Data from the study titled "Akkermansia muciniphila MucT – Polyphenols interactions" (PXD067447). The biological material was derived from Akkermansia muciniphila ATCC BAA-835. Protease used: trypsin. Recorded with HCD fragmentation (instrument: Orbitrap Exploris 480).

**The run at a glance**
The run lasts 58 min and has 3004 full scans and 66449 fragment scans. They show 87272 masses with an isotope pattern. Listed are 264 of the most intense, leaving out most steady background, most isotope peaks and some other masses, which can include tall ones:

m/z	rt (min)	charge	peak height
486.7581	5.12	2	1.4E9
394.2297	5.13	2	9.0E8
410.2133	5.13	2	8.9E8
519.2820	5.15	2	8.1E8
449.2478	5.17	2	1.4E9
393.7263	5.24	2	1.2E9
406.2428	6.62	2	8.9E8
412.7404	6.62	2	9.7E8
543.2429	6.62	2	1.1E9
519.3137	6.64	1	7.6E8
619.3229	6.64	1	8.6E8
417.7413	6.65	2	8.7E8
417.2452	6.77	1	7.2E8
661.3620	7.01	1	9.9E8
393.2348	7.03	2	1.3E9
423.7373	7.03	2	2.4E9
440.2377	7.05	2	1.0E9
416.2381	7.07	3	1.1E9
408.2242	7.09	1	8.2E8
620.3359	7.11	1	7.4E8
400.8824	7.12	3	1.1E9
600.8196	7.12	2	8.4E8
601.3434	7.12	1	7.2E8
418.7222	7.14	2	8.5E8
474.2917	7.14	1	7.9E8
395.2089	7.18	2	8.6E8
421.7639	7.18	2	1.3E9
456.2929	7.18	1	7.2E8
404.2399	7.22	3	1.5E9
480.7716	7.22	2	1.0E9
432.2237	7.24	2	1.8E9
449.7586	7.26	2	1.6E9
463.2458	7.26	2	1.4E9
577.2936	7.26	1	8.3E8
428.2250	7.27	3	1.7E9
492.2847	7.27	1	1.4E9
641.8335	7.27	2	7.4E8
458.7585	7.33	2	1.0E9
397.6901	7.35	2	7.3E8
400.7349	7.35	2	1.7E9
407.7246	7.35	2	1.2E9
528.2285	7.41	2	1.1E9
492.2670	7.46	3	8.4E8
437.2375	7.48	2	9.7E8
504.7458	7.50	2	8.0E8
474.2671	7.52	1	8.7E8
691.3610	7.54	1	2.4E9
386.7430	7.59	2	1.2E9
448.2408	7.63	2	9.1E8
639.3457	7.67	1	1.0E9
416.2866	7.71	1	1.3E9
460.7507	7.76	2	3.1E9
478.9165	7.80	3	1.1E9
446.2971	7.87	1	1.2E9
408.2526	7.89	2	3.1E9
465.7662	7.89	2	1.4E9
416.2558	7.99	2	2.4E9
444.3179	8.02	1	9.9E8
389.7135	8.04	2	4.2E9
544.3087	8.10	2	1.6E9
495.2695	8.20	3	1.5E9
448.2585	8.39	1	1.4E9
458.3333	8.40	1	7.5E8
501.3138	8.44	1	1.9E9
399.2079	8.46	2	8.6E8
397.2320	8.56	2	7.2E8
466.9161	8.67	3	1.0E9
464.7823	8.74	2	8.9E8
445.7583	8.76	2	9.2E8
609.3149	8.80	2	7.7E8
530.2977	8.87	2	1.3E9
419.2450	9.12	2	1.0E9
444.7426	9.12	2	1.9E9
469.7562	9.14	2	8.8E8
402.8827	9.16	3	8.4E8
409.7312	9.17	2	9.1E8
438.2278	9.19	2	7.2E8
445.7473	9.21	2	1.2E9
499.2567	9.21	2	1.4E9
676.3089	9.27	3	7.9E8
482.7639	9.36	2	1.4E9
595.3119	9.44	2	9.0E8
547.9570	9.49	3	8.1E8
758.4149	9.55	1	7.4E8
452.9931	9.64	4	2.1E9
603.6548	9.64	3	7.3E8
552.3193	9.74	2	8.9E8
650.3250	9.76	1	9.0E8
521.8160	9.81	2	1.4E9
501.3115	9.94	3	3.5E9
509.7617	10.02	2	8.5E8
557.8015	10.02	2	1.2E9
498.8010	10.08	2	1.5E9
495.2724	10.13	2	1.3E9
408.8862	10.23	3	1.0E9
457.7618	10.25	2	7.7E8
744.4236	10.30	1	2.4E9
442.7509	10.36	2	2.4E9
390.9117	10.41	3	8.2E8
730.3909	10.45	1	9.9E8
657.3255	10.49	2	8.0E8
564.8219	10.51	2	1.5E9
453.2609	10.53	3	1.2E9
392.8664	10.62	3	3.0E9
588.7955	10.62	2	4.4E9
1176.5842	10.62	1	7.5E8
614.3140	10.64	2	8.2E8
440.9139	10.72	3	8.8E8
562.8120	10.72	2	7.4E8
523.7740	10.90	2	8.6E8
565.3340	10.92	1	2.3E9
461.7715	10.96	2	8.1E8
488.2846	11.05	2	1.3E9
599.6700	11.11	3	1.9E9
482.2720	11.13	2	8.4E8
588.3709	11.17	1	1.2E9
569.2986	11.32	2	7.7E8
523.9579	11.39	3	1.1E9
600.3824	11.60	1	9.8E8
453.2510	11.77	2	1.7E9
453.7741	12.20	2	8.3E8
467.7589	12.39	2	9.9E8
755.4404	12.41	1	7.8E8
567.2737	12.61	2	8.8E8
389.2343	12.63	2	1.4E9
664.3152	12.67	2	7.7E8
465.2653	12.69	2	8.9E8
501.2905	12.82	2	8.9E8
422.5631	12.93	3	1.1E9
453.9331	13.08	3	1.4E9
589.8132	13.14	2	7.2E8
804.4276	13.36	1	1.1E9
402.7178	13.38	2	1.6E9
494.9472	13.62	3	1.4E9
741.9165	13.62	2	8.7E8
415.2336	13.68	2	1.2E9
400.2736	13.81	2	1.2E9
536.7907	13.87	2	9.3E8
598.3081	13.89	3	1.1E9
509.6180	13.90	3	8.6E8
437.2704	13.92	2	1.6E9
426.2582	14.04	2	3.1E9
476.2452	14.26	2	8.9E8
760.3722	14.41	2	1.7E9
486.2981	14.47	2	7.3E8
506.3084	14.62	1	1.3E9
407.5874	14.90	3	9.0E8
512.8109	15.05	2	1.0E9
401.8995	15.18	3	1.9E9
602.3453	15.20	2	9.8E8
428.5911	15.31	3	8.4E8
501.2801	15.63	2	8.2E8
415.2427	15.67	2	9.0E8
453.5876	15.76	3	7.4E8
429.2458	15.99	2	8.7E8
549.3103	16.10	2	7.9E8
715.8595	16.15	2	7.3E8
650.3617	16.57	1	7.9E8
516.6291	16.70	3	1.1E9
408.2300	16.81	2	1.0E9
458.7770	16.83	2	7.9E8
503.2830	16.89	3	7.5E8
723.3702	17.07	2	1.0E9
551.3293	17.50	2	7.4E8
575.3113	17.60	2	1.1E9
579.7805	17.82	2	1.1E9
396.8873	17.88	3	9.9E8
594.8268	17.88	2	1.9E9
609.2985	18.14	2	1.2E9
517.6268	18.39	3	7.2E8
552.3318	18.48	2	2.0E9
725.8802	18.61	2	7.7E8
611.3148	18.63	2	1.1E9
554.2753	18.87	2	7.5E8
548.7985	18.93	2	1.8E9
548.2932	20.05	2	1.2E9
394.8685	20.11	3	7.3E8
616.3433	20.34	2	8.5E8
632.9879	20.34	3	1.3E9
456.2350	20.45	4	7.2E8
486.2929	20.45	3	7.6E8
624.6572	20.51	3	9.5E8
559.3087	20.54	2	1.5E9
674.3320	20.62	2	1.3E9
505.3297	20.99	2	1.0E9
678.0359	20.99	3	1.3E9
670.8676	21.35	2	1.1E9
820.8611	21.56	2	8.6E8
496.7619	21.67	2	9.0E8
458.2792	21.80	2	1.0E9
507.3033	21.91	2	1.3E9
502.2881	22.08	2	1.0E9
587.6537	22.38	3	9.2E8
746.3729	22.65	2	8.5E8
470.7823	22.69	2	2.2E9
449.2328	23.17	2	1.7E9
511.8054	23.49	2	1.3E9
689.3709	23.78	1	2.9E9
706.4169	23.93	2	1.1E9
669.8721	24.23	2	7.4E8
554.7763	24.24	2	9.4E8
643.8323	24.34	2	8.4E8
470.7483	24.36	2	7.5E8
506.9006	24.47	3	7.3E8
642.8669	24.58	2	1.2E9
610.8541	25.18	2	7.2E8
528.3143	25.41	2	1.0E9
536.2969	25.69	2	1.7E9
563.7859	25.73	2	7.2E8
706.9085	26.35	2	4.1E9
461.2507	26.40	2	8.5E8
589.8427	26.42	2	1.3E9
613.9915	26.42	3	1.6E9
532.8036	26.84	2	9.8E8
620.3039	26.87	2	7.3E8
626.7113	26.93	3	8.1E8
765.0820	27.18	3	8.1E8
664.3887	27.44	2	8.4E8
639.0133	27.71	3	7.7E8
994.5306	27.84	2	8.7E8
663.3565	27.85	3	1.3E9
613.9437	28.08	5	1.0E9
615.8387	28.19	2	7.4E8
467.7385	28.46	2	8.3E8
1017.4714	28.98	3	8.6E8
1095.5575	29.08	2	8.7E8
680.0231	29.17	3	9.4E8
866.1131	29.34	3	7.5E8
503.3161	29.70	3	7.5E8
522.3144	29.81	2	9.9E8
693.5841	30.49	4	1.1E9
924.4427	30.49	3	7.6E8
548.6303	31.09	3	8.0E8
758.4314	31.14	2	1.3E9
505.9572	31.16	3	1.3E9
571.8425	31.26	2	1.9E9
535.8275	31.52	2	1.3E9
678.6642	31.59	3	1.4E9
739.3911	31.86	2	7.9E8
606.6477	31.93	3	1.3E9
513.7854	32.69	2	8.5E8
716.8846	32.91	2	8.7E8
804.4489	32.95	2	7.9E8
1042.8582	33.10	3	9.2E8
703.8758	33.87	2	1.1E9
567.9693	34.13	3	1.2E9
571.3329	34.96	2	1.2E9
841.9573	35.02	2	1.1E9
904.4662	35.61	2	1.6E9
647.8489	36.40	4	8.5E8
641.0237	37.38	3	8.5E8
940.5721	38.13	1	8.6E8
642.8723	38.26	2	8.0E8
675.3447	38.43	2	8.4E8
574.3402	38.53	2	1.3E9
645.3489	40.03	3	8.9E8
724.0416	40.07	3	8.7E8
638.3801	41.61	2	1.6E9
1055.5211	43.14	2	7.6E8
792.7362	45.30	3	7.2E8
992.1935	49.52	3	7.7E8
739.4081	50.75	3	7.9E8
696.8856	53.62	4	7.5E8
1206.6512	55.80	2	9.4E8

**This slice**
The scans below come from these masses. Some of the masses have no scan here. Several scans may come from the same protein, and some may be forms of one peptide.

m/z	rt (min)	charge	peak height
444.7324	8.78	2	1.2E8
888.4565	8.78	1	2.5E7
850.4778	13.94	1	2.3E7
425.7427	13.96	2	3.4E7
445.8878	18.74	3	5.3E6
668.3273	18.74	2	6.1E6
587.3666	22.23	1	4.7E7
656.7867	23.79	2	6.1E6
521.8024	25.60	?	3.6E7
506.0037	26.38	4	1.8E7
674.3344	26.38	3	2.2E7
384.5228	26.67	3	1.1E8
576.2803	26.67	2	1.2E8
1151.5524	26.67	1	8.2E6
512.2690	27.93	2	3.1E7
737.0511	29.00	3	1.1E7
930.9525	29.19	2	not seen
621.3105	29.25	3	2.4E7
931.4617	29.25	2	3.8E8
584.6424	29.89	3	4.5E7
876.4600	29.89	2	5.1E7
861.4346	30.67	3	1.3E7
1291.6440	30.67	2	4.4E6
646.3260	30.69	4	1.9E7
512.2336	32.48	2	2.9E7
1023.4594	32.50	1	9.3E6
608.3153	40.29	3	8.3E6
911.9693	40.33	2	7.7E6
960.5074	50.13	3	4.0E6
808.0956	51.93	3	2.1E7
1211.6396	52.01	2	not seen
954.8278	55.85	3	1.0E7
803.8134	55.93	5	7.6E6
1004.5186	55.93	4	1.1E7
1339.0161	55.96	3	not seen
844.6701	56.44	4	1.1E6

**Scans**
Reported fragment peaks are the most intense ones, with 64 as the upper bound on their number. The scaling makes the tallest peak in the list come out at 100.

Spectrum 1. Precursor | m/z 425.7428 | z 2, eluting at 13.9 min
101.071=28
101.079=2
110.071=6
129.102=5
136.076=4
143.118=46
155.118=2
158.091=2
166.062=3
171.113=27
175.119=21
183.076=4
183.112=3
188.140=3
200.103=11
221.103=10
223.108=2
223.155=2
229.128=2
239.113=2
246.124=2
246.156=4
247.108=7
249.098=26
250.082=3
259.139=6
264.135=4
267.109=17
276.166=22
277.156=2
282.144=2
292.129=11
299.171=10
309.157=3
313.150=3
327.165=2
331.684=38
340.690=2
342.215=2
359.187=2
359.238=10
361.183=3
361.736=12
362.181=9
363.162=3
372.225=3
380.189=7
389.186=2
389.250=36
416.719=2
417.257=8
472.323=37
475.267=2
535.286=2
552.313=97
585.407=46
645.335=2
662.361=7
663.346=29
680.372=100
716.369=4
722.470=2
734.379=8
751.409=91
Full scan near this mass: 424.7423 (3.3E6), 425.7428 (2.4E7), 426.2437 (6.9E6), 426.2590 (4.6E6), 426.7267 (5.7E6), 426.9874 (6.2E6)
Top candidate: VAQYLTR (confidence 99%)
Ion assignments: y5 at 680.372, y4 at 552.313, y6 at 751.409, a2 at 143.118, y5-H2O²⁺ at 331.684, y3 at 389.250, y5-NH3 at 663.346, immonium Q at 101.071, b2 at 171.113, y2 at 276.166, y1 at 175.119, internal-QY at 292.129, internal-AQ at 200.103, b3 at 299.171, y6-NH3 at 734.379, y5-H2O at 662.361, y2-NH3 at 259.139, internal-QY-CO at 264.135, immonium Y at 136.076, y3-NH3 at 372.225, b3-NH3 at 282.144, y1-NH3 at 158.091, y4-NH3 at 535.286, y5²⁺ at 340.690, internal-YL at 277.156
Probable second peptide in the scan: EHILLAR (2+), giving y2 at 246.156, b2 at 267.109, y3 at 359.238, b3 at 380.189, y4 at 472.323, y5 at 585.407, y6 at 722.470

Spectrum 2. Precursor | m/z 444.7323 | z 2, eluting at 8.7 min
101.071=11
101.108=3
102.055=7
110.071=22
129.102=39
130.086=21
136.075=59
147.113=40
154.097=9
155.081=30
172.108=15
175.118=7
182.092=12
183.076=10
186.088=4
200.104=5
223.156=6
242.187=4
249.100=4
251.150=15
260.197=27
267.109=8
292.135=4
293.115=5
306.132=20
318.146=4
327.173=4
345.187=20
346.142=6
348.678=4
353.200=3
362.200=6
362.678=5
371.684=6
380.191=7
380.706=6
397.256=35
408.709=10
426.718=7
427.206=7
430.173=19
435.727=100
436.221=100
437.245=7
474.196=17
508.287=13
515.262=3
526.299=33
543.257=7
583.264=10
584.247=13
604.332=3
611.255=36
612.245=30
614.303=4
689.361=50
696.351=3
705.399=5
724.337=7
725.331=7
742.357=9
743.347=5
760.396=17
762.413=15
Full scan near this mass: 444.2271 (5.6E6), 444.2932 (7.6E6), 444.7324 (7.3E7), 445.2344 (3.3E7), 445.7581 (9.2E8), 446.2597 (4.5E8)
Top candidate: QAYEHLK (confidence 99%)
Ion assignments: p-NH3²⁺ at 436.221, p-H2O²⁺ at 435.727, immonium Y at 136.075, y5 at 689.361, y1 at 147.113, y1-H2O at 129.102, b5-H2O at 611.255, y3 at 397.256, y4 at 526.299, b5-NH3 at 612.245, y2 at 260.197, immonium H at 110.071, y1-NH3 at 130.086, b5-H2O²⁺ at 306.132, y5²⁺ at 345.187, internal-YEH at 430.173, y6 at 760.396, b4-H2O at 474.196, internal-HL at 251.150, a2 at 172.108, y4-H2O at 508.287, b2-H2O at 182.092, a1 at 101.071, b2-NH3 at 183.076, b6 at 742.357, internal-EH at 267.109, internal-YEHL at 543.257, b6-H2O at 724.337, b6-NH3 at 725.331, immonium E at 102.055, internal-EHL at 380.191, y6²⁺ at 380.706, b6²⁺ at 371.684, internal-HL-CO at 223.156, b3-NH3 at 346.142, b2 at 200.104, internal-YE at 293.115, b6-H2O²⁺ at 362.678, y2-H2O at 242.187, internal-EH-H2O at 249.100, immonium K at 101.108

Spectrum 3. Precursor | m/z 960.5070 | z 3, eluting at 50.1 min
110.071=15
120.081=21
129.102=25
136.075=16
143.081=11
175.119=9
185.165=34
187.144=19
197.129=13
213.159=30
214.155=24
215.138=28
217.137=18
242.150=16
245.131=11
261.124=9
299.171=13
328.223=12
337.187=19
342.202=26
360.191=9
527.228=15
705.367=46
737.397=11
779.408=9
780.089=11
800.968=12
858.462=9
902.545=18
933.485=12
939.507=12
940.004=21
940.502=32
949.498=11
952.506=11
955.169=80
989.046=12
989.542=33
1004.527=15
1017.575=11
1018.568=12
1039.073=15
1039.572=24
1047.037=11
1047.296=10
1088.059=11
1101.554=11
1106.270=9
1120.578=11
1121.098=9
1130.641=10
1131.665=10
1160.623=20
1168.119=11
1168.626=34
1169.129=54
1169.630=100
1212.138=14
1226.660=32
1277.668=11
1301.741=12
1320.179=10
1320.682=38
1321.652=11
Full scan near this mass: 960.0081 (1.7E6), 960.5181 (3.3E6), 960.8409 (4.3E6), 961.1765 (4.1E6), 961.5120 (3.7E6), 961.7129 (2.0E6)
Top candidate: QLGMNPYVVYDGLEGLIDGKIKEATR (confidence 90%)
Ion assignments: y21²⁺+2i at 1169.630, y21²⁺+i at 1169.129, y21²⁺ at 1168.626, y17²⁺+2i at 940.502, a2 at 214.155, y17²⁺+i at 940.004, y8 at 902.545, immonium Y at 136.075, b2 at 242.150, b5-NH3 at 527.228, b3 at 299.171, y18²⁺ at 989.046, y17²⁺ at 939.507, y9 at 1017.575, y10 at 1130.641, y1 at 175.119

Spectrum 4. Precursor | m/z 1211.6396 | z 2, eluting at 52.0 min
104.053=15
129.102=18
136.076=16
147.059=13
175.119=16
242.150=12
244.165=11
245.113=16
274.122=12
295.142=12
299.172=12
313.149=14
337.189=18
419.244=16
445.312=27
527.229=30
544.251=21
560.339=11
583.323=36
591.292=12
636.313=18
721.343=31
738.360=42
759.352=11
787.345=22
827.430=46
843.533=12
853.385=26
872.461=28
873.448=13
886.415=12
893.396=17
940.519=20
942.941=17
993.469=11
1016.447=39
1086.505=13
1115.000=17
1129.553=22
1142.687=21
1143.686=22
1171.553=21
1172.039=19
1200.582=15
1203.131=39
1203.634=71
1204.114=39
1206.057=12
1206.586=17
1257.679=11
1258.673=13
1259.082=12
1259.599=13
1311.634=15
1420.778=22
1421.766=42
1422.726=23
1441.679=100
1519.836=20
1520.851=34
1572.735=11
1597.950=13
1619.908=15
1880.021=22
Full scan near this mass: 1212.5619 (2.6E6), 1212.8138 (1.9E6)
Compared with scan 3, this peptide measures about 457.23 Da lighter. Shared peaks include scan 3's b2 and b3. Moved by the same mass: that scan's y8 to 445.312 (y4 here), y9 to 560.339 (y5 here).
Top candidate: QLGMNPYVVYDGLEGLIDGKIK (confidence 90%)
Ion assignments: p-NH3²⁺+i at 1203.634, p-NH3²⁺ at 1203.131, y14+i at 1520.851, b5-NH3 at 527.229, y4 at 445.312, y11+i at 1143.686, y13 at 1420.778, b7-NH3 at 787.345, y11 at 1142.687, b5 at 544.251, y14 at 1519.836, y1-H2O at 129.102, immonium Y at 136.076, immonium M at 104.053, y8 at 843.533, b3 at 299.172, b2 at 242.150, b8-NH3 at 886.415, y5 at 560.339

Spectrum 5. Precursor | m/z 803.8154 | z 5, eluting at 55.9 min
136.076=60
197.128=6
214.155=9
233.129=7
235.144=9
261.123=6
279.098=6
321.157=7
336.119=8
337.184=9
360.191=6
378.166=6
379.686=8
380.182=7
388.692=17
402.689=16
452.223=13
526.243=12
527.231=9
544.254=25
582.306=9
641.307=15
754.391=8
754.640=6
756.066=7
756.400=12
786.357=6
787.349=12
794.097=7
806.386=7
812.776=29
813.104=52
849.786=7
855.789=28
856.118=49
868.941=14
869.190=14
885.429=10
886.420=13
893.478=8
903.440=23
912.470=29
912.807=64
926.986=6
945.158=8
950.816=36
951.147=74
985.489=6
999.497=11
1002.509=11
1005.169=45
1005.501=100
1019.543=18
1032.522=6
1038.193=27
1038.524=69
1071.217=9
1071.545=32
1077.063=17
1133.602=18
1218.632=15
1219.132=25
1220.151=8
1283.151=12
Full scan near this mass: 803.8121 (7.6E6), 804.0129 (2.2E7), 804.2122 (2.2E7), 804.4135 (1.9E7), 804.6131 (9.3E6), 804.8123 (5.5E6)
Top candidate: QLGMNPYVVYDGLEGLIDGKIKEATRELTNDMIYR (confidence 90%)
Ion assignments: y26³⁺+i at 1005.501, y25³⁺+i at 951.147, y27³⁺+i at 1038.524, y24³⁺+i at 912.807, immonium Y at 136.076, y21³⁺+i at 813.104, y22³⁺+i at 856.118, y26³⁺ at 1005.169, y25³⁺ at 950.816, y28³⁺+i at 1071.545, y21³⁺ at 812.776, y24³⁺ at 912.470, y22³⁺ at 855.789, y27³⁺ at 1038.193, b5 at 544.254, y21²⁺+i at 1219.132, b8 at 903.440, y19²⁺ at 1133.602, y17²⁺ at 1019.543, y18²⁺ at 1077.063, b6 at 641.307, y21²⁺ at 1218.632, b8-NH3 at 886.420, b7-NH3 at 787.349, b5-H2O at 526.243, y19³⁺+i at 756.400, y22²⁺ at 1283.151, b9 at 1002.509, b8-H2O at 885.429, y28³⁺ at 1071.217, y4 at 582.306, b5-NH3 at 527.231, a2 at 214.155, internal-YDG at 336.119, y23³⁺ at 893.478, internal-PY-CO at 233.129, y13²⁺ at 806.386, y19³⁺ at 756.066, y2-NH3 at 321.157, b7-H2O at 786.357, internal-VYD at 378.166, internal-YD at 279.098, y15²⁺ at 926.986, b9-NH3 at 985.489, internal-PYV at 360.191, internal-PY at 261.123

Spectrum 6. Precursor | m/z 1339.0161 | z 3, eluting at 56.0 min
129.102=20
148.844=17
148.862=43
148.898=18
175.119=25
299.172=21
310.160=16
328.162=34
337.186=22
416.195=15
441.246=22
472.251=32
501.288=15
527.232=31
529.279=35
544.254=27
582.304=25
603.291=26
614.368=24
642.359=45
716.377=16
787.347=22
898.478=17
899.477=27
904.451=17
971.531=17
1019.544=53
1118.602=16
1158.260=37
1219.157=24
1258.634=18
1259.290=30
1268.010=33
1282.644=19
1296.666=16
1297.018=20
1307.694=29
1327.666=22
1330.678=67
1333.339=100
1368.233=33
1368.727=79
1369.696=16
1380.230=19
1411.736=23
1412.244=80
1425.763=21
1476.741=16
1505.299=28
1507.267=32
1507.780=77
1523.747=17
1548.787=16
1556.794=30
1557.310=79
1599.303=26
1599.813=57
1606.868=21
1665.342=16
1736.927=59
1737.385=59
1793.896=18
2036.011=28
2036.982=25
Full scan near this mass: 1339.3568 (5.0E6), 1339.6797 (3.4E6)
Same neutral mass as scan 5, in a different charge state and at about the same time. The peaks in common include scan 5's b5, y4 and y17²⁺.
Top candidate: QLGMNPYVVYDGLEGLIDGKIKEATRELTNDMIYR (confidence 90%)
Ion assignments: p-NH3³⁺ at 1333.339, y24²⁺+i at 1368.727, y26²⁺+i at 1507.780, y17²⁺ at 1019.544, y24²⁺ at 1368.233, y26²⁺ at 1507.267, b5-NH3 at 527.232, y27²⁺ at 1556.794, b5 at 544.254, y1 at 175.119, y4 at 582.304, b7-NH3 at 787.347, b3 at 299.172, y25²⁺ at 1425.763, b23-NH3²⁺ at 1258.634, internal-LGMN at 416.195

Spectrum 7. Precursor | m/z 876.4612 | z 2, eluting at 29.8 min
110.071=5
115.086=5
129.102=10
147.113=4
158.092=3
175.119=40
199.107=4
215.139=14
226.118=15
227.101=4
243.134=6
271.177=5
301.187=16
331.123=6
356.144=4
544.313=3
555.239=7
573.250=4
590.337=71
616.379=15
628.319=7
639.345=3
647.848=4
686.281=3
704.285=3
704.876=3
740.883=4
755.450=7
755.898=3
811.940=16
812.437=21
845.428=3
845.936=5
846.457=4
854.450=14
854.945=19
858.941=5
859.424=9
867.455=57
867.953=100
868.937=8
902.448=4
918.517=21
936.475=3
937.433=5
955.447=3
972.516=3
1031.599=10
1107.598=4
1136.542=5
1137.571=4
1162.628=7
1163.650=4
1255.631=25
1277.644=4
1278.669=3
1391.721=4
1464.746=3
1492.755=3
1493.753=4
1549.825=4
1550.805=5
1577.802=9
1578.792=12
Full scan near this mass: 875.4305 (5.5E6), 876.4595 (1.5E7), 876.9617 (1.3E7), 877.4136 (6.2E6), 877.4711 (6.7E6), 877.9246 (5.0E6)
Top candidate: ELTNDMIYRGGTLLR (confidence 99%)
Ion assignments: p-NH3²⁺ at 867.953, y10²⁺ at 590.337, p-H2O²⁺ at 867.455, y1 at 175.119, y8-NH3 at 918.517, y14²⁺+i at 812.437, y14²⁺ at 811.940, y6 at 616.379, a2 at 215.139, b14+i at 1578.792, y9-NH3 at 1031.599, b14 at 1577.802, y7-NH3 at 755.450, y10-NH3 at 1162.628, b5-H2O at 555.239, b2 at 243.134, internal-TND at 331.123, b9 at 1136.542, y2-NH3 at 271.177, y12-NH3 at 1391.721, y11²⁺ at 647.848, b5 at 573.250, y13-NH3+i at 1493.753, y13-NH3 at 1492.755, b6-H2O at 686.281, y12²⁺ at 704.876, y1-NH3 at 158.092, y11-NH3²⁺ at 639.345, b6 at 704.285

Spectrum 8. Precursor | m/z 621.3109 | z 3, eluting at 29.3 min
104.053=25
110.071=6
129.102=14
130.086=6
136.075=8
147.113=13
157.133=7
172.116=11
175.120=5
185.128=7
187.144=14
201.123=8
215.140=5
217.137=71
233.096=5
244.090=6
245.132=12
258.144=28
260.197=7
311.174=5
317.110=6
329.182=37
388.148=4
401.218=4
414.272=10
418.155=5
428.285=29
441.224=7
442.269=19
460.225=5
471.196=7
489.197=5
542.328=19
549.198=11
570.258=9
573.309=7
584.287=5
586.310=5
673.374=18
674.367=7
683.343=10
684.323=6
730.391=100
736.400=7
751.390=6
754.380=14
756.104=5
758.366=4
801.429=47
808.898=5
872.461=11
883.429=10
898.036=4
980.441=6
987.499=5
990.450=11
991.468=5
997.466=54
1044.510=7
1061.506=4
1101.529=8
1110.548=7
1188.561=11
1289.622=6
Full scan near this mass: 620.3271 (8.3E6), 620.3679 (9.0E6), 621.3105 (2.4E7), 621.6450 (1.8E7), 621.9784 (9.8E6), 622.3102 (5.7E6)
Top candidate: SGIAIMTSGGDAAGMNPAIK (confidence 99%)
Ion assignments: y7 at 730.391, internal-IM-CO at 217.137, y8 at 801.429, b4 at 329.182, y4 at 428.285, b3 at 258.144, immonium M at 104.053, y5 at 542.328, b5 at 442.269, y6 at 673.374, y1-H2O at 129.102, y1 at 147.113, internal-IM at 245.132, y9 at 872.461, y13 at 1188.561, b11 at 990.450, a5 at 414.272, y12 at 1101.529, internal-IA at 185.128, b7 at 674.367, y2 at 260.197, b6 at 573.309, internal-IA-CO at 157.133, y11 at 1044.510, y14 at 1289.622, internal-SGGD at 317.110, y1-NH3 at 130.086, internal-MT at 233.096, y10 at 987.499, b4-H2O at 311.174, b12 at 1061.506, y16-H2O²⁺ at 758.366, y8²⁺ at 401.218

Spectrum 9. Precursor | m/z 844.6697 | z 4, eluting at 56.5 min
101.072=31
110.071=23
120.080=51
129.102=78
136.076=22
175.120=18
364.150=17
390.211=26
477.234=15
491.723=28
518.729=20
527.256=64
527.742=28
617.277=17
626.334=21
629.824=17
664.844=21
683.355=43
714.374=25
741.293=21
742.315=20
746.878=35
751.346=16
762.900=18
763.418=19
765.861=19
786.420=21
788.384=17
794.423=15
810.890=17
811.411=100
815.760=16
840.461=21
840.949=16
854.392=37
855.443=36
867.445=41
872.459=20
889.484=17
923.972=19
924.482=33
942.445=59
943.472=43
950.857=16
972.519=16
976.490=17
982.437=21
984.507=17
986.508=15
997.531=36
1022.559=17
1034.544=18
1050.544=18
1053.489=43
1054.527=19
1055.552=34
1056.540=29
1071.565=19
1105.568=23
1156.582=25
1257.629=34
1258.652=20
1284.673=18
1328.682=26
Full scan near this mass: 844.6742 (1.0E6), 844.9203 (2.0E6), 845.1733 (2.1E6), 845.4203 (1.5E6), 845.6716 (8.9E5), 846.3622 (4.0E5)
Top candidate: MQHTDQIQALSEFLLEYATTLMGAGVHTNR (confidence 99%)
Ion assignments: y8 at 811.411, y9 at 942.445, immonium F at 120.080, b9 at 1053.489, y6 at 683.355, y16²⁺ at 867.445, b7 at 854.392, y18²⁺ at 997.531, y12 at 1257.629, y10 at 1055.552, y17²⁺+i at 924.482, immonium Q at 101.072, b8²⁺ at 491.723, y3 at 390.211, y13 at 1328.682, y11 at 1156.582, y20²⁺ at 1105.568, immonium H at 110.071, immonium Y at 136.076, y5 at 626.334, b6 at 741.293, y13²⁺ at 664.844, b8 at 982.437, b9-NH3²⁺ at 518.729, y17²⁺ at 923.972, y1 at 175.120, internal-SEF at 364.150, y15²⁺ at 810.890, internal-LSEF at 477.234

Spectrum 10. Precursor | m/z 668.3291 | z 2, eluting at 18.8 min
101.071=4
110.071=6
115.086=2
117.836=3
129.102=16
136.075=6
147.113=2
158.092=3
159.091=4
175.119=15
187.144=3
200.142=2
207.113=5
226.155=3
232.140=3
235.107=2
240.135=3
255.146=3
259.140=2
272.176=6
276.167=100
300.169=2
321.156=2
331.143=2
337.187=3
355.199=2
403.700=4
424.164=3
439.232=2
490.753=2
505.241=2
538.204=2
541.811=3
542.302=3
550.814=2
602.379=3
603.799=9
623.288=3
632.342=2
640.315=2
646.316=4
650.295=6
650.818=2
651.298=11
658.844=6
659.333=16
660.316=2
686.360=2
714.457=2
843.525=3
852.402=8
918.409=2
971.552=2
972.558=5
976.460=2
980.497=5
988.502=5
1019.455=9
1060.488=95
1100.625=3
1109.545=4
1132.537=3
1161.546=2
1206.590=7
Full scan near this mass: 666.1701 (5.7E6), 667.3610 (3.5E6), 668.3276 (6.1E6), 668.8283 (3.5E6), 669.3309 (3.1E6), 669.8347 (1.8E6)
Top candidate: WLTERAGMDTR (confidence 99%)
Ion assignments: y2 at 276.167, b9 at 1060.488, y1 at 175.119, y9-NH3 at 1019.455, a2 at 272.176, y6 at 650.295, immonium W at 159.091, y7²⁺ at 403.700, y1-NH3 at 158.092, y10-NH3 at 1132.537, y2-NH3 at 259.140, b5 at 686.360, b2 at 300.169, y8-NH3 at 918.409

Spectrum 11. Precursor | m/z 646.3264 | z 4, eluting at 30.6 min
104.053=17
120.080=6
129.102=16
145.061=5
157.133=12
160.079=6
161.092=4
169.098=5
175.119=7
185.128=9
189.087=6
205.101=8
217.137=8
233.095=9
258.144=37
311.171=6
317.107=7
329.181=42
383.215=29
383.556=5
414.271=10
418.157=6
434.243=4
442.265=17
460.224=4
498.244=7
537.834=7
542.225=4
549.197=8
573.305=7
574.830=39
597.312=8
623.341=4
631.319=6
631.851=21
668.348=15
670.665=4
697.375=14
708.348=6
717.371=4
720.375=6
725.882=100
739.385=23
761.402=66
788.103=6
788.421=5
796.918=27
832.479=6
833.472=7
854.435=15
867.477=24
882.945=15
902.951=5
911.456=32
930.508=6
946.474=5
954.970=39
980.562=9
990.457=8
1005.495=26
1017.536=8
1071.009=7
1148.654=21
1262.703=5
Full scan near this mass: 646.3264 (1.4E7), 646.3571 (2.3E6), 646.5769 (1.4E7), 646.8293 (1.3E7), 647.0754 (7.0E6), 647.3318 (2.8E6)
Against scan 8, this peptide measures about 720.37 Da heavier. Shared peaks include scan 8's b3, b4, b5, b6 and b11. Shifted by that mass, divided by the ion's charge: scan 8's y1 to 867.477 (y8 here), y2 to 980.562 (y9 here), y4 to 1148.654 (y11 here), y5 to 1262.703 (y12 here), y8²⁺ to 761.402 (y15²⁺ here).
Top candidate: SGIAIMTSGGDAAGMNPAIKAAVDHAR (confidence 99%)
Ion assignments: y14²⁺ at 725.882, y15²⁺ at 761.402, b4 at 329.181, y20²⁺ at 954.970, y11²⁺ at 574.830, b3 at 258.144, y19²⁺ at 911.456, y3 at 383.215, y16²⁺ at 796.918, y21²⁺ at 1005.495, y8 at 867.477, y7 at 739.385, y12²⁺ at 631.851, y11 at 1148.654, b5 at 442.265, immonium M at 104.053, y18²⁺ at 882.945, y17²⁺ at 854.435, y6 at 668.348, y13²⁺ at 697.375, internal-IA-CO at 157.133, a5 at 414.271, y9 at 980.562, internal-IA at 185.128, internal-MT at 233.095, b11 at 990.457, y5 at 597.312, internal-MT-CO at 205.101, y1 at 175.119, y4 at 498.244, b6 at 573.305, internal-SGGD at 317.107, y22²⁺ at 1071.009, b4-H2O at 311.171, internal-TS at 189.087, y19-NH3²⁺ at 902.951, y11³⁺ at 383.556, y12 at 1262.703, b2 at 145.061, internal-PA at 169.098, y12-NH3²⁺ at 623.341, internal-TS-CO at 161.092, y14-NH3²⁺ at 717.371, y8²⁺ at 434.243, y21³⁺ at 670.665

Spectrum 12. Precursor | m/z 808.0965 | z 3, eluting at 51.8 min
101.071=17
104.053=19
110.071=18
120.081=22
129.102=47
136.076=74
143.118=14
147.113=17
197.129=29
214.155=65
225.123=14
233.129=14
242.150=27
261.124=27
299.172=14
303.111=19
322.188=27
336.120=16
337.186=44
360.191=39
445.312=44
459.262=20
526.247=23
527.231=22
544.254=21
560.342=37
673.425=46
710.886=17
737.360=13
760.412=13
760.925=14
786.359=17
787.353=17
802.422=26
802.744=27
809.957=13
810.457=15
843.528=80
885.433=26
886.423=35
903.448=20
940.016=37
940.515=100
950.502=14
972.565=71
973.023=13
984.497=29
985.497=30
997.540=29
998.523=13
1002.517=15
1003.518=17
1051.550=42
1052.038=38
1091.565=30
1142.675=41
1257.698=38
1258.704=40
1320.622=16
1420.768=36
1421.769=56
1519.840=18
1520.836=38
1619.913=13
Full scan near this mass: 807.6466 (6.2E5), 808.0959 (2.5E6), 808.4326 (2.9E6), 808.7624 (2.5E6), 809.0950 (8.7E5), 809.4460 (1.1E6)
The same neutral mass as scan 4, at another charge and at about the same time. Shared peaks include that scan's b3, b5, y4, y5, y8, y11, y13 and y14.
Top candidate: QLGMNPYVVYDGLEGLIDGKIK (confidence 99%)
Ion assignments: y8 at 843.528, immonium Y at 136.076, y9 at 972.565, a2 at 214.155, y13+i at 1421.769, y1-H2O at 129.102, y6 at 673.425, y4 at 445.312, y11 at 1142.675, y12+i at 1258.704, internal-PYV at 360.191, y12 at 1257.698, y17²⁺ at 940.016, y5 at 560.342, y13 at 1420.768, b8-NH3 at 886.423, b9-H2O+i at 985.497, b9-H2O at 984.497, b2 at 242.150, internal-PY at 261.124, p-NH3³⁺ at 802.422, b8-H2O at 885.433, b5-H2O at 526.247, b5-NH3 at 527.231, b5 at 544.254, internal-PYVV at 459.262, b8 at 903.448, internal-GMN at 303.111, immonium M at 104.053, y14 at 1519.840, y13²⁺ at 710.886, b9+i at 1003.518, a1 at 101.071, b7-NH3 at 787.353, b7-H2O at 786.359, y1 at 147.113, internal-YDG at 336.120, y15²⁺+i at 810.457, b9 at 1002.517, b3 at 299.172, b2-NH3 at 225.123, internal-PY-CO at 233.129, y15²⁺ at 809.957, y14²⁺ at 760.412

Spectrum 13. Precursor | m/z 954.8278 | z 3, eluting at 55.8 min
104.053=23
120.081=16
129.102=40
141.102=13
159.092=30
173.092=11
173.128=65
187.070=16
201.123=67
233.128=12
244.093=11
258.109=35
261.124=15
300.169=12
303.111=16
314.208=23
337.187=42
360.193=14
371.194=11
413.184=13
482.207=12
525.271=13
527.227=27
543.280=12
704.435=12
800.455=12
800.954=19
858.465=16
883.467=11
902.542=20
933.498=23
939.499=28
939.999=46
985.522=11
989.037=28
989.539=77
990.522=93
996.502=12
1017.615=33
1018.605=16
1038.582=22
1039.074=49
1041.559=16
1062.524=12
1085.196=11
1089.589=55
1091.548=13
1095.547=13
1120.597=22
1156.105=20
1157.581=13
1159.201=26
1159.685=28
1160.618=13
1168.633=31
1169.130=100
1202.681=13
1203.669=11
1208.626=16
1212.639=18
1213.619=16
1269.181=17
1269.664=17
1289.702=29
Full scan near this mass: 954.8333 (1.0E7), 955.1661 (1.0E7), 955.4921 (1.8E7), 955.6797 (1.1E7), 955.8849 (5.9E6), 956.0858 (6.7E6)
Against scan 3, the neutral mass is about 17.04 Da lighter. Recurring here: that scan's y8, y17²⁺, y18²⁺ and y21²⁺.
Top candidate: [Gln->pyro-Glu]-QLGMNPYVVYDGLEGLIDGKIKEATR (confidence 90%)
Ion assignments: y17²⁺+i at 939.999, y21²⁺ at 1168.633, y18²⁺ at 989.037, y17²⁺ at 939.499, b5 at 527.227, immonium M at 104.053, y19²⁺ at 1038.582, y8 at 902.542, y15²⁺+i at 800.954, b4 at 413.184, y15²⁺ at 800.455

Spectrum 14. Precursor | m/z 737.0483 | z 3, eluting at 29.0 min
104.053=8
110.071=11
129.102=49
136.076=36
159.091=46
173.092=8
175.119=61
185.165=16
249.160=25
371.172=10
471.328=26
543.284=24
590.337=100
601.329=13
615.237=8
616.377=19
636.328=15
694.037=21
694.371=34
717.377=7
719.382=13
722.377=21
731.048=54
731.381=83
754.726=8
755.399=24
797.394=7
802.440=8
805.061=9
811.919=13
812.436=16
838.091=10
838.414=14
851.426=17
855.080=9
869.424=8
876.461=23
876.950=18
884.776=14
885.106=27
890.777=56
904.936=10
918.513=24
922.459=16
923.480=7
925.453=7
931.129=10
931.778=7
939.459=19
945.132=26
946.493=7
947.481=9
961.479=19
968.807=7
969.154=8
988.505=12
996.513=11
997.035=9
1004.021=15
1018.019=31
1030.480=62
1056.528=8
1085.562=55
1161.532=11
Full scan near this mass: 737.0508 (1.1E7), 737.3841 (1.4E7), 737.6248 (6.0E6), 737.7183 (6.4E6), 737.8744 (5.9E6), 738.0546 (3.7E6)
Compared with scan 7, the neutral mass is about 457.22 Da heavier. Recurring here: that scan's y1, y6 and y10²⁺. Moved by the same mass, divided by the ion's charge: that scan's b5 to 1030.480 (b9 here), y11²⁺ to 876.461 (y15²⁺ here).
Top candidate: EATRELTNDMIYRGGTLLR (confidence 90%)
Ion assignments: y10²⁺ at 590.337, p-NH3³⁺ at 731.381, b9 at 1030.480, y1 at 175.119, p-H2O³⁺ at 731.048, immonium Y at 136.076, y18³⁺+i at 694.371, b18²⁺ at 1018.019, y13²⁺ at 755.399, y8-NH3 at 918.513, y15²⁺ at 876.461, y18³⁺ at 694.037, b17²⁺ at 961.479, y6 at 616.377, y17-NH3²⁺ at 996.513, b10 at 1161.532, b16²⁺ at 904.936, immonium M at 104.053, a2 at 173.092, b13²⁺ at 797.394

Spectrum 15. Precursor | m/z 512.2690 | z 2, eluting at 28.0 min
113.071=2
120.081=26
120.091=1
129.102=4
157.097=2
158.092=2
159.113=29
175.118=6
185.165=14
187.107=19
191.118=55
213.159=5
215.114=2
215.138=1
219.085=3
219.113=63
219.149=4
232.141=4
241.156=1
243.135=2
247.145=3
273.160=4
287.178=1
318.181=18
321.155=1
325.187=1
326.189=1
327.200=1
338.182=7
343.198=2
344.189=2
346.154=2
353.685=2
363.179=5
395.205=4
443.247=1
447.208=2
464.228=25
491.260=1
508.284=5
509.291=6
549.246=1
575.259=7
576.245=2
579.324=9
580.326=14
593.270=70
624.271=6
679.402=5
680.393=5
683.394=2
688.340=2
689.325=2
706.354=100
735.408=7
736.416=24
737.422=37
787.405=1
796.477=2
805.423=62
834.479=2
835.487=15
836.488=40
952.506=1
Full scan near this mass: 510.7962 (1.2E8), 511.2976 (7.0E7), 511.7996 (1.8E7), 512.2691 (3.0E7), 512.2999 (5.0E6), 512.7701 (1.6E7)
Top candidate: AFVIETMGR (confidence 99%)
Ion assignments: y6 at 706.354, y5 at 593.270, b2 at 219.113, y7 at 805.423, a2 at 191.118, immonium F at 120.081, y4 at 464.228, b3 at 318.181, internal-VI-CO at 185.165, y5-H2O at 575.259, y1 at 175.118, y3 at 363.179, internal-VI at 213.159, y2 at 232.141, internal-FV-CO at 219.149, internal-FV at 247.145, y6-H2O at 688.340, internal-IE at 243.135, y5-NH3 at 576.245, y2-NH3 at 215.114, y3-NH3 at 346.154, y6-NH3 at 689.325, y1-NH3 at 158.092, y6²⁺ at 353.685, y7-H2O at 787.405, internal-IE-CO at 215.138, internal-VIET at 443.247
Probable second peptide in the scan: SVVGVALGYR (2+), giving b2 at 187.107, y2 at 338.182, b4 at 343.198, y3 at 395.205, y4 at 508.284, y5 at 579.324, y8 at 834.479

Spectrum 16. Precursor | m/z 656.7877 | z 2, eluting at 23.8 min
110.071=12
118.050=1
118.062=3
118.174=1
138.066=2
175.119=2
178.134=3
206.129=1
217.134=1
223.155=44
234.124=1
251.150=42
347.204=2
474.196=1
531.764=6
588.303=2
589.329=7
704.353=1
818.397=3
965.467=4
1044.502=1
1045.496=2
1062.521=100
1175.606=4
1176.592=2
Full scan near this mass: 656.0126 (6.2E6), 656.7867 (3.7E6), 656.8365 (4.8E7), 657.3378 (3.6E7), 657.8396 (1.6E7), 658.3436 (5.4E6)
Top candidate: DAAHAAEALEEGE (confidence 60%)
Ion assignments: immonium H at 110.071

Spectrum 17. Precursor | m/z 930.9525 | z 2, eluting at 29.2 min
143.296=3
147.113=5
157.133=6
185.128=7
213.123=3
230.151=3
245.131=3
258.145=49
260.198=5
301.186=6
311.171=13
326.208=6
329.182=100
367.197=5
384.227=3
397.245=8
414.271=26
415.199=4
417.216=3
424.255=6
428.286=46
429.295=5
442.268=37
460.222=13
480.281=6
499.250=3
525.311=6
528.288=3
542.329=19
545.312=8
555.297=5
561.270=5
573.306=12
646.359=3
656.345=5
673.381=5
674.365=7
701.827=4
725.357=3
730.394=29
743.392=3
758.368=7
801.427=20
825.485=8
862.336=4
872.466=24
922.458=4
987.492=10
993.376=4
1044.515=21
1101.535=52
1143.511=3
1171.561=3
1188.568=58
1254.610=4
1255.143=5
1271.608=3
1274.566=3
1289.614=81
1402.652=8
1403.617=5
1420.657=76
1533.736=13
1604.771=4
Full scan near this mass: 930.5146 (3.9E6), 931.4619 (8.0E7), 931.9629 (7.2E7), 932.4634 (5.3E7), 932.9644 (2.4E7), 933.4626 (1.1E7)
Top candidate: no reliable match

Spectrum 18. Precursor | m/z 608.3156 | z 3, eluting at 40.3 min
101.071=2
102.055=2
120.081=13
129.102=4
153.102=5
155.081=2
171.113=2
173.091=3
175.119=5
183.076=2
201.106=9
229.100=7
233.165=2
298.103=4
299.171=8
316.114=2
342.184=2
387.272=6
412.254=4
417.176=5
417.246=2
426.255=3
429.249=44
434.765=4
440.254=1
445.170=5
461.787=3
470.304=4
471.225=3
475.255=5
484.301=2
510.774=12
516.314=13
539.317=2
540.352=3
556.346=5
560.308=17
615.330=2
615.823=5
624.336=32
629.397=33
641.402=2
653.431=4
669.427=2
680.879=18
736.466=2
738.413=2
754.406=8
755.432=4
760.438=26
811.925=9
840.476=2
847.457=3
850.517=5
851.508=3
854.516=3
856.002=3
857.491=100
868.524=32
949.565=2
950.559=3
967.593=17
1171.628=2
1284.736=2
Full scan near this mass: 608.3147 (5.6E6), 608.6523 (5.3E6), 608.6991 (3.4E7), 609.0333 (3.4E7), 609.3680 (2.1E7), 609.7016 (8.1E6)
Top candidate: EADFLQVAGMLGRPYR (confidence 99%)
Ion assignments: y11²⁺ at 624.336, y12²⁺ at 680.879, y10²⁺ at 560.308, immonium F at 120.081, y9²⁺ at 510.774, y14²⁺ at 811.925, y13²⁺ at 754.406, y11-NH3²⁺ at 615.823, y1 at 175.119, b4-H2O at 445.170, y8²⁺ at 475.255, b3-H2O at 298.103, a2 at 173.091, immonium Q at 101.071, b2-H2O at 183.076, b3 at 316.114, a1 at 102.055
Probable second peptide in the scan: IGQLKLTNVPMLEVLR (3+), giving b2 at 171.113, b3 at 299.171, y3 at 387.272, b4 at 412.254, y4 at 516.314, b5 at 540.352, y5 at 629.397, b6 at 653.431, y6 at 760.438, y7 at 857.491, b8 at 868.524, b9 at 967.593, y11 at 1284.736

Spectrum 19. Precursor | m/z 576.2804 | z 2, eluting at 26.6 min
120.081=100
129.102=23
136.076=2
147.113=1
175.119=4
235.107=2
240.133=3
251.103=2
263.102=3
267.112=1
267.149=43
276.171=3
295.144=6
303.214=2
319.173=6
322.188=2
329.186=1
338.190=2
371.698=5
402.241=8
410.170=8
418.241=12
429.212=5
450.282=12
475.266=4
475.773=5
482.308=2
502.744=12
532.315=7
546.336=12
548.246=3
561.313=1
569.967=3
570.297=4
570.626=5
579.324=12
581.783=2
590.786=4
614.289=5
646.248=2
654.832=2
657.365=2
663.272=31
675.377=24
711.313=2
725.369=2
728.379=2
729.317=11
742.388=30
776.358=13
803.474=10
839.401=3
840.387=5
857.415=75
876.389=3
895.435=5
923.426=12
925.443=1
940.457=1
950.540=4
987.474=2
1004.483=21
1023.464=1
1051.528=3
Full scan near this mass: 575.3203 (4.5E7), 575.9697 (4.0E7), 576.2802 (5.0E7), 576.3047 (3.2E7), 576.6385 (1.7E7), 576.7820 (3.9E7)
Top candidate: FFDYEFRK (confidence 99%)
Ion assignments: immonium F at 120.081, y6 at 857.415, a2 at 267.149, y5 at 742.388, y1-H2O at 129.102, y7 at 1004.483, y3 at 450.282, y7²⁺ at 502.744, y4 at 579.324, b3 at 410.170, b2 at 295.144, y5²⁺ at 371.698, y6-NH3 at 840.387, y6²⁺ at 429.212, y6-H2O at 839.401, internal-FD at 263.102, immonium Y at 136.076, y5-NH3 at 725.369, internal-FD-CO at 235.107, y2 at 303.214, y1 at 147.113, y4-H2O at 561.313
Probable second peptide in the scan: RDFEDIFKEKVGSR (3+), giving y1 at 175.119, y3 at 319.173, y4 at 418.241, y5 at 546.336, b4 at 548.246, b5 at 663.272, y6 at 675.377, b6 at 776.358, y7 at 803.474, b7 at 923.426, y8 at 950.540

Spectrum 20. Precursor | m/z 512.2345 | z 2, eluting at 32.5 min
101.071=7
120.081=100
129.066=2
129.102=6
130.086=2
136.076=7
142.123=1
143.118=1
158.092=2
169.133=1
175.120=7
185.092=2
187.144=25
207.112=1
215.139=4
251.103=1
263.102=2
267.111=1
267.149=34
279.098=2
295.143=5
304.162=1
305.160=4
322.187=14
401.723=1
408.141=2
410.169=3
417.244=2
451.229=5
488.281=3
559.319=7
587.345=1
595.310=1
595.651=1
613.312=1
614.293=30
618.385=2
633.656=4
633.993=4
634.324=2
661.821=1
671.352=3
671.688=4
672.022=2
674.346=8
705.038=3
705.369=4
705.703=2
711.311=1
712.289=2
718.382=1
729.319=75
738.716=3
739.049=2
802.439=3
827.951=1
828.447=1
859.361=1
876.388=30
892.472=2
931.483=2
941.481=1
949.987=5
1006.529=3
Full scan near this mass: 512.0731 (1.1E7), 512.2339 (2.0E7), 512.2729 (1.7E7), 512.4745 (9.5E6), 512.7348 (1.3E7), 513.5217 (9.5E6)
Relative to scan 19, the neutral mass is about 128.09 Da lighter. The peaks in common include scan 19's b2 and b3. Moved by the same mass: that scan's y2 to 175.120 (y1 here), y3 to 322.187 (y2 here), y4 to 451.229 (y3 here), y5 to 614.293 (y4 here), y6 to 729.319 (y5 here).
Top candidate: FFDYEFR (confidence 99%)
Ion assignments: immonium F at 120.081, y5 at 729.319, a2 at 267.149, y6 at 876.388, y4 at 614.293, y2 at 322.187, y1 at 175.120, immonium Y at 136.076, y3 at 451.229, b2 at 295.143, y2-NH3 at 305.160, b3 at 410.169, y5-NH3 at 712.289, internal-DYE at 408.141, internal-FD at 263.102, y1-NH3 at 158.092, internal-DY at 279.098, y5-H2O at 711.311, internal-DY-CO at 251.103, y6-NH3 at 859.361
Probable second peptide in the scan: TIGATTLDEYRKYIEKDAALER (5+), giving b2 at 215.139, y2 at 304.162, y3 at 417.244, y4 at 488.281, y5 at 559.319, y6 at 674.346, y7 at 802.439, y8 at 931.483

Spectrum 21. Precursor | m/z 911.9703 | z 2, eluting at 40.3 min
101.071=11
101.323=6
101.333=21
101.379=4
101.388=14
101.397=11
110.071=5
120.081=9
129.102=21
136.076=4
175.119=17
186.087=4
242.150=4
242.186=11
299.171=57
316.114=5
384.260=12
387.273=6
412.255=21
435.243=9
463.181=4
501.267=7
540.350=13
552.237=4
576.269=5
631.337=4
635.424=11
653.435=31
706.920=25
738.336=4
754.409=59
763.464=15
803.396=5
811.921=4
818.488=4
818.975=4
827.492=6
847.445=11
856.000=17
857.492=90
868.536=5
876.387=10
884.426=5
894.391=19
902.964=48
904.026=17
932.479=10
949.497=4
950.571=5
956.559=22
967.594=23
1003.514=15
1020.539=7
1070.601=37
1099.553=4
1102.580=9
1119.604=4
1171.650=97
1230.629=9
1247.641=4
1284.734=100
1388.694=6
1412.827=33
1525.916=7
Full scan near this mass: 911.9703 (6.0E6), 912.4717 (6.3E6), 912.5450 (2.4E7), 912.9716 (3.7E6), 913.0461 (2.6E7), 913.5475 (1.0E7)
Same neutral mass as scan 18, at another charge and at about the same time. Shared peaks include scan 18's b3, y1, y13²⁺ and y14²⁺.
Top candidate: EADFLQVAGMLGRPYR (confidence 99%)
Ion assignments: y13²⁺ at 754.409, p-H2O²⁺ at 902.964, y1 at 175.119, y9-NH3 at 1003.514, y15²⁺ at 847.445, immonium Q at 101.071, y8-NH3 at 932.479, y10-NH3 at 1102.580, y3 at 435.243, immonium F at 120.081, y11-NH3 at 1230.629, y9 at 1020.539, b13 at 1388.694, b5 at 576.269, b7 at 803.396, b3 at 316.114, b4 at 463.181, y8 at 949.497, y5-NH3 at 631.337, y14²⁺ at 811.921, immonium Y at 136.076, y10 at 1119.604
Probable second peptide in the scan: IGQLKLTNVPMLEVLR (2+), giving b3 at 299.171, y3 at 387.273, b4 at 412.255, b5 at 540.350, b6 at 653.435, y7 at 857.492, y8 at 956.559, b9 at 967.594, y9 at 1070.601, y10 at 1171.650, y11 at 1284.734, y12 at 1412.827, y13 at 1525.916

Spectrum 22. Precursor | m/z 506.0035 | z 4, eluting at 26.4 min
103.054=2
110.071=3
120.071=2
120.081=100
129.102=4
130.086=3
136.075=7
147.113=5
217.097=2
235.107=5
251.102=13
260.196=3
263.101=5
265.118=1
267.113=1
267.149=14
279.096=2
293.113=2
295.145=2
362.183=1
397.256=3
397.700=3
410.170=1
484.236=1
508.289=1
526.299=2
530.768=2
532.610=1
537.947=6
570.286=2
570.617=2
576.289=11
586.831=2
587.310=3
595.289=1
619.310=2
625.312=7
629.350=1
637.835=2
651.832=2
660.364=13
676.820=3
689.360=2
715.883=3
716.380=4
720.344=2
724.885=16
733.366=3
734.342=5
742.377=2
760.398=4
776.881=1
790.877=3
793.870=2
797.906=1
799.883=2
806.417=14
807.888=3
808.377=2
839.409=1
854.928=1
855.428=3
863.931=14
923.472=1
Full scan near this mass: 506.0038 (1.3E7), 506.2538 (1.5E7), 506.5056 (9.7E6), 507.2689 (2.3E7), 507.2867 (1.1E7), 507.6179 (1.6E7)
Against scan 19, the neutral mass is about 869.44 Da heavier. Recurring here: scan 19's b2, b3 and y1. Moved by the same mass, divided by the ion's charge: that scan's y5²⁺ to 806.417 (y12²⁺ here), y6²⁺ to 863.931 (y13²⁺ here).
Top candidate: FFDYEFRKQAYEHLK (confidence 99%)
Ion assignments: immonium F at 120.081, y11²⁺ at 724.885, a2 at 267.149, y12²⁺ at 806.417, y13²⁺ at 863.931, y10²⁺ at 660.364, internal-DY-CO at 251.102, y13³⁺ at 576.289, y14³⁺ at 625.312, immonium Y at 136.075, y12³⁺ at 537.947, internal-AY at 235.107, internal-FD at 263.101, y1 at 147.113, y1-H2O at 129.102, y11-H2O²⁺+i at 716.380, y6 at 760.398, y2 at 260.196, y1-NH3 at 130.086, immonium H at 110.071, y3 at 397.256, y11-H2O²⁺ at 715.883, y5 at 689.360, internal-DY at 279.096, y9²⁺ at 586.831, internal-YE at 293.113, b2 at 295.145, y4 at 526.299, y12-NH3²⁺ at 797.906, y4-H2O at 508.289, internal-YE-CO at 265.118, b3 at 410.170, y13-H2O²⁺ at 854.928

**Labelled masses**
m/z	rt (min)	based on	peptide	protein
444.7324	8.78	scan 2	QAYEHLK	6-phosphofructokinase (B2UMA5)
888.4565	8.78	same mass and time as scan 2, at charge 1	QAYEHLK	6-phosphofructokinase (B2UMA5)
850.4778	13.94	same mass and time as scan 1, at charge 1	VAQYLTR	6-phosphofructokinase (B2UMA5)
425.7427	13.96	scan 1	VAQYLTR	6-phosphofructokinase (B2UMA5)
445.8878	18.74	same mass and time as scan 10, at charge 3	WLTERAGMDTR	6-phosphofructokinase (B2UMA5)
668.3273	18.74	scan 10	WLTERAGMDTR	6-phosphofructokinase (B2UMA5)
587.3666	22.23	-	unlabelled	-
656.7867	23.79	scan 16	DAAHAAEALEEGE (uncertain)	Riboflavin biosynthesis protein (B2UQ49), if the peptide is right
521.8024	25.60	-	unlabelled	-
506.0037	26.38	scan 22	FFDYEFRKQAYEHLK	6-phosphofructokinase (B2UMA5)
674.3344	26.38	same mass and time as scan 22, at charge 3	FFDYEFRKQAYEHLK	6-phosphofructokinase (B2UMA5)
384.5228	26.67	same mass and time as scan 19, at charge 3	FFDYEFRK	6-phosphofructokinase (B2UMA5)
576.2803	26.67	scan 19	FFDYEFRK	6-phosphofructokinase (B2UMA5)
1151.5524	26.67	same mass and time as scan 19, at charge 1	FFDYEFRK	6-phosphofructokinase (B2UMA5)
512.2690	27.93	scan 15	AFVIETMGR	6-phosphofructokinase (B2UMA5)
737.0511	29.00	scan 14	EATRELTNDMIYRGGTLLR	6-phosphofructokinase (B2UMA5)
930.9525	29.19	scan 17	unlabelled	-
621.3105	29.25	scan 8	SGIAIMTSGGDAAGMNPAIK	6-phosphofructokinase (B2UMA5)
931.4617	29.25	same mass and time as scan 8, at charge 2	SGIAIMTSGGDAAGMNPAIK	6-phosphofructokinase (B2UMA5)
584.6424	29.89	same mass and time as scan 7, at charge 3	ELTNDMIYRGGTLLR	6-phosphofructokinase (B2UMA5)
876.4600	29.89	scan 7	ELTNDMIYRGGTLLR	6-phosphofructokinase (B2UMA5)
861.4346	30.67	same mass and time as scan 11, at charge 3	SGIAIMTSGGDAAGMNPAIKAAVDHAR	6-phosphofructokinase (B2UMA5)
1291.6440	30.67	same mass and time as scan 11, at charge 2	SGIAIMTSGGDAAGMNPAIKAAVDHAR	6-phosphofructokinase (B2UMA5)
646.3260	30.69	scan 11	SGIAIMTSGGDAAGMNPAIKAAVDHAR	6-phosphofructokinase (B2UMA5)
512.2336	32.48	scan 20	FFDYEFR	6-phosphofructokinase (B2UMA5)
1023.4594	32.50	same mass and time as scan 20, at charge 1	FFDYEFR	6-phosphofructokinase (B2UMA5)
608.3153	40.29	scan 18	EADFLQVAGMLGRPYR	Riboflavin biosynthesis protein (B2UQ49)
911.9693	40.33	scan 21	EADFLQVAGMLGRPYR	Riboflavin biosynthesis protein (B2UQ49)
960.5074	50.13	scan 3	QLGMNPYVVYDGLEGLIDGKIKEATR	6-phosphofructokinase (B2UMA5)
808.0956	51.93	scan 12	QLGMNPYVVYDGLEGLIDGKIK	6-phosphofructokinase (B2UMA5)
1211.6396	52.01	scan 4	QLGMNPYVVYDGLEGLIDGKIK	6-phosphofructokinase (B2UMA5)
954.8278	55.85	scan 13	[Gln->pyro-Glu]-QLGMNPYVVYDGLEGLIDGKIKEATR	6-phosphofructokinase (B2UMA5)
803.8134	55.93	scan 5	QLGMNPYVVYDGLEGLIDGKIKEATRELTNDMIYR	6-phosphofructokinase (B2UMA5)
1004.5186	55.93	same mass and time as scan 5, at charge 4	QLGMNPYVVYDGLEGLIDGKIKEATRELTNDMIYR	6-phosphofructokinase (B2UMA5)
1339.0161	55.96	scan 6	QLGMNPYVVYDGLEGLIDGKIKEATRELTNDMIYR	6-phosphofructokinase (B2UMA5)
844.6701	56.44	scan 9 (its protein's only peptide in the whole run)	MQHTDQIQALSEFLLEYATTLMGAGVHTNR	Threonine/serine exporter-like N-terminal domain-containing protein (B2UNQ9) (rests on one peptide)

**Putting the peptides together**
- Scans 1, 2, 3, 4, 5, 6, 7, 8, 10, 11, 12, 13, 14, 15, 19, 20 and 22: 14 peptides of 6-phosphofructokinase (Amuc_0210, B2UMA5). These scans cover residues 2-69, 76-90, 164-172 and 227-244 of its 320 residues.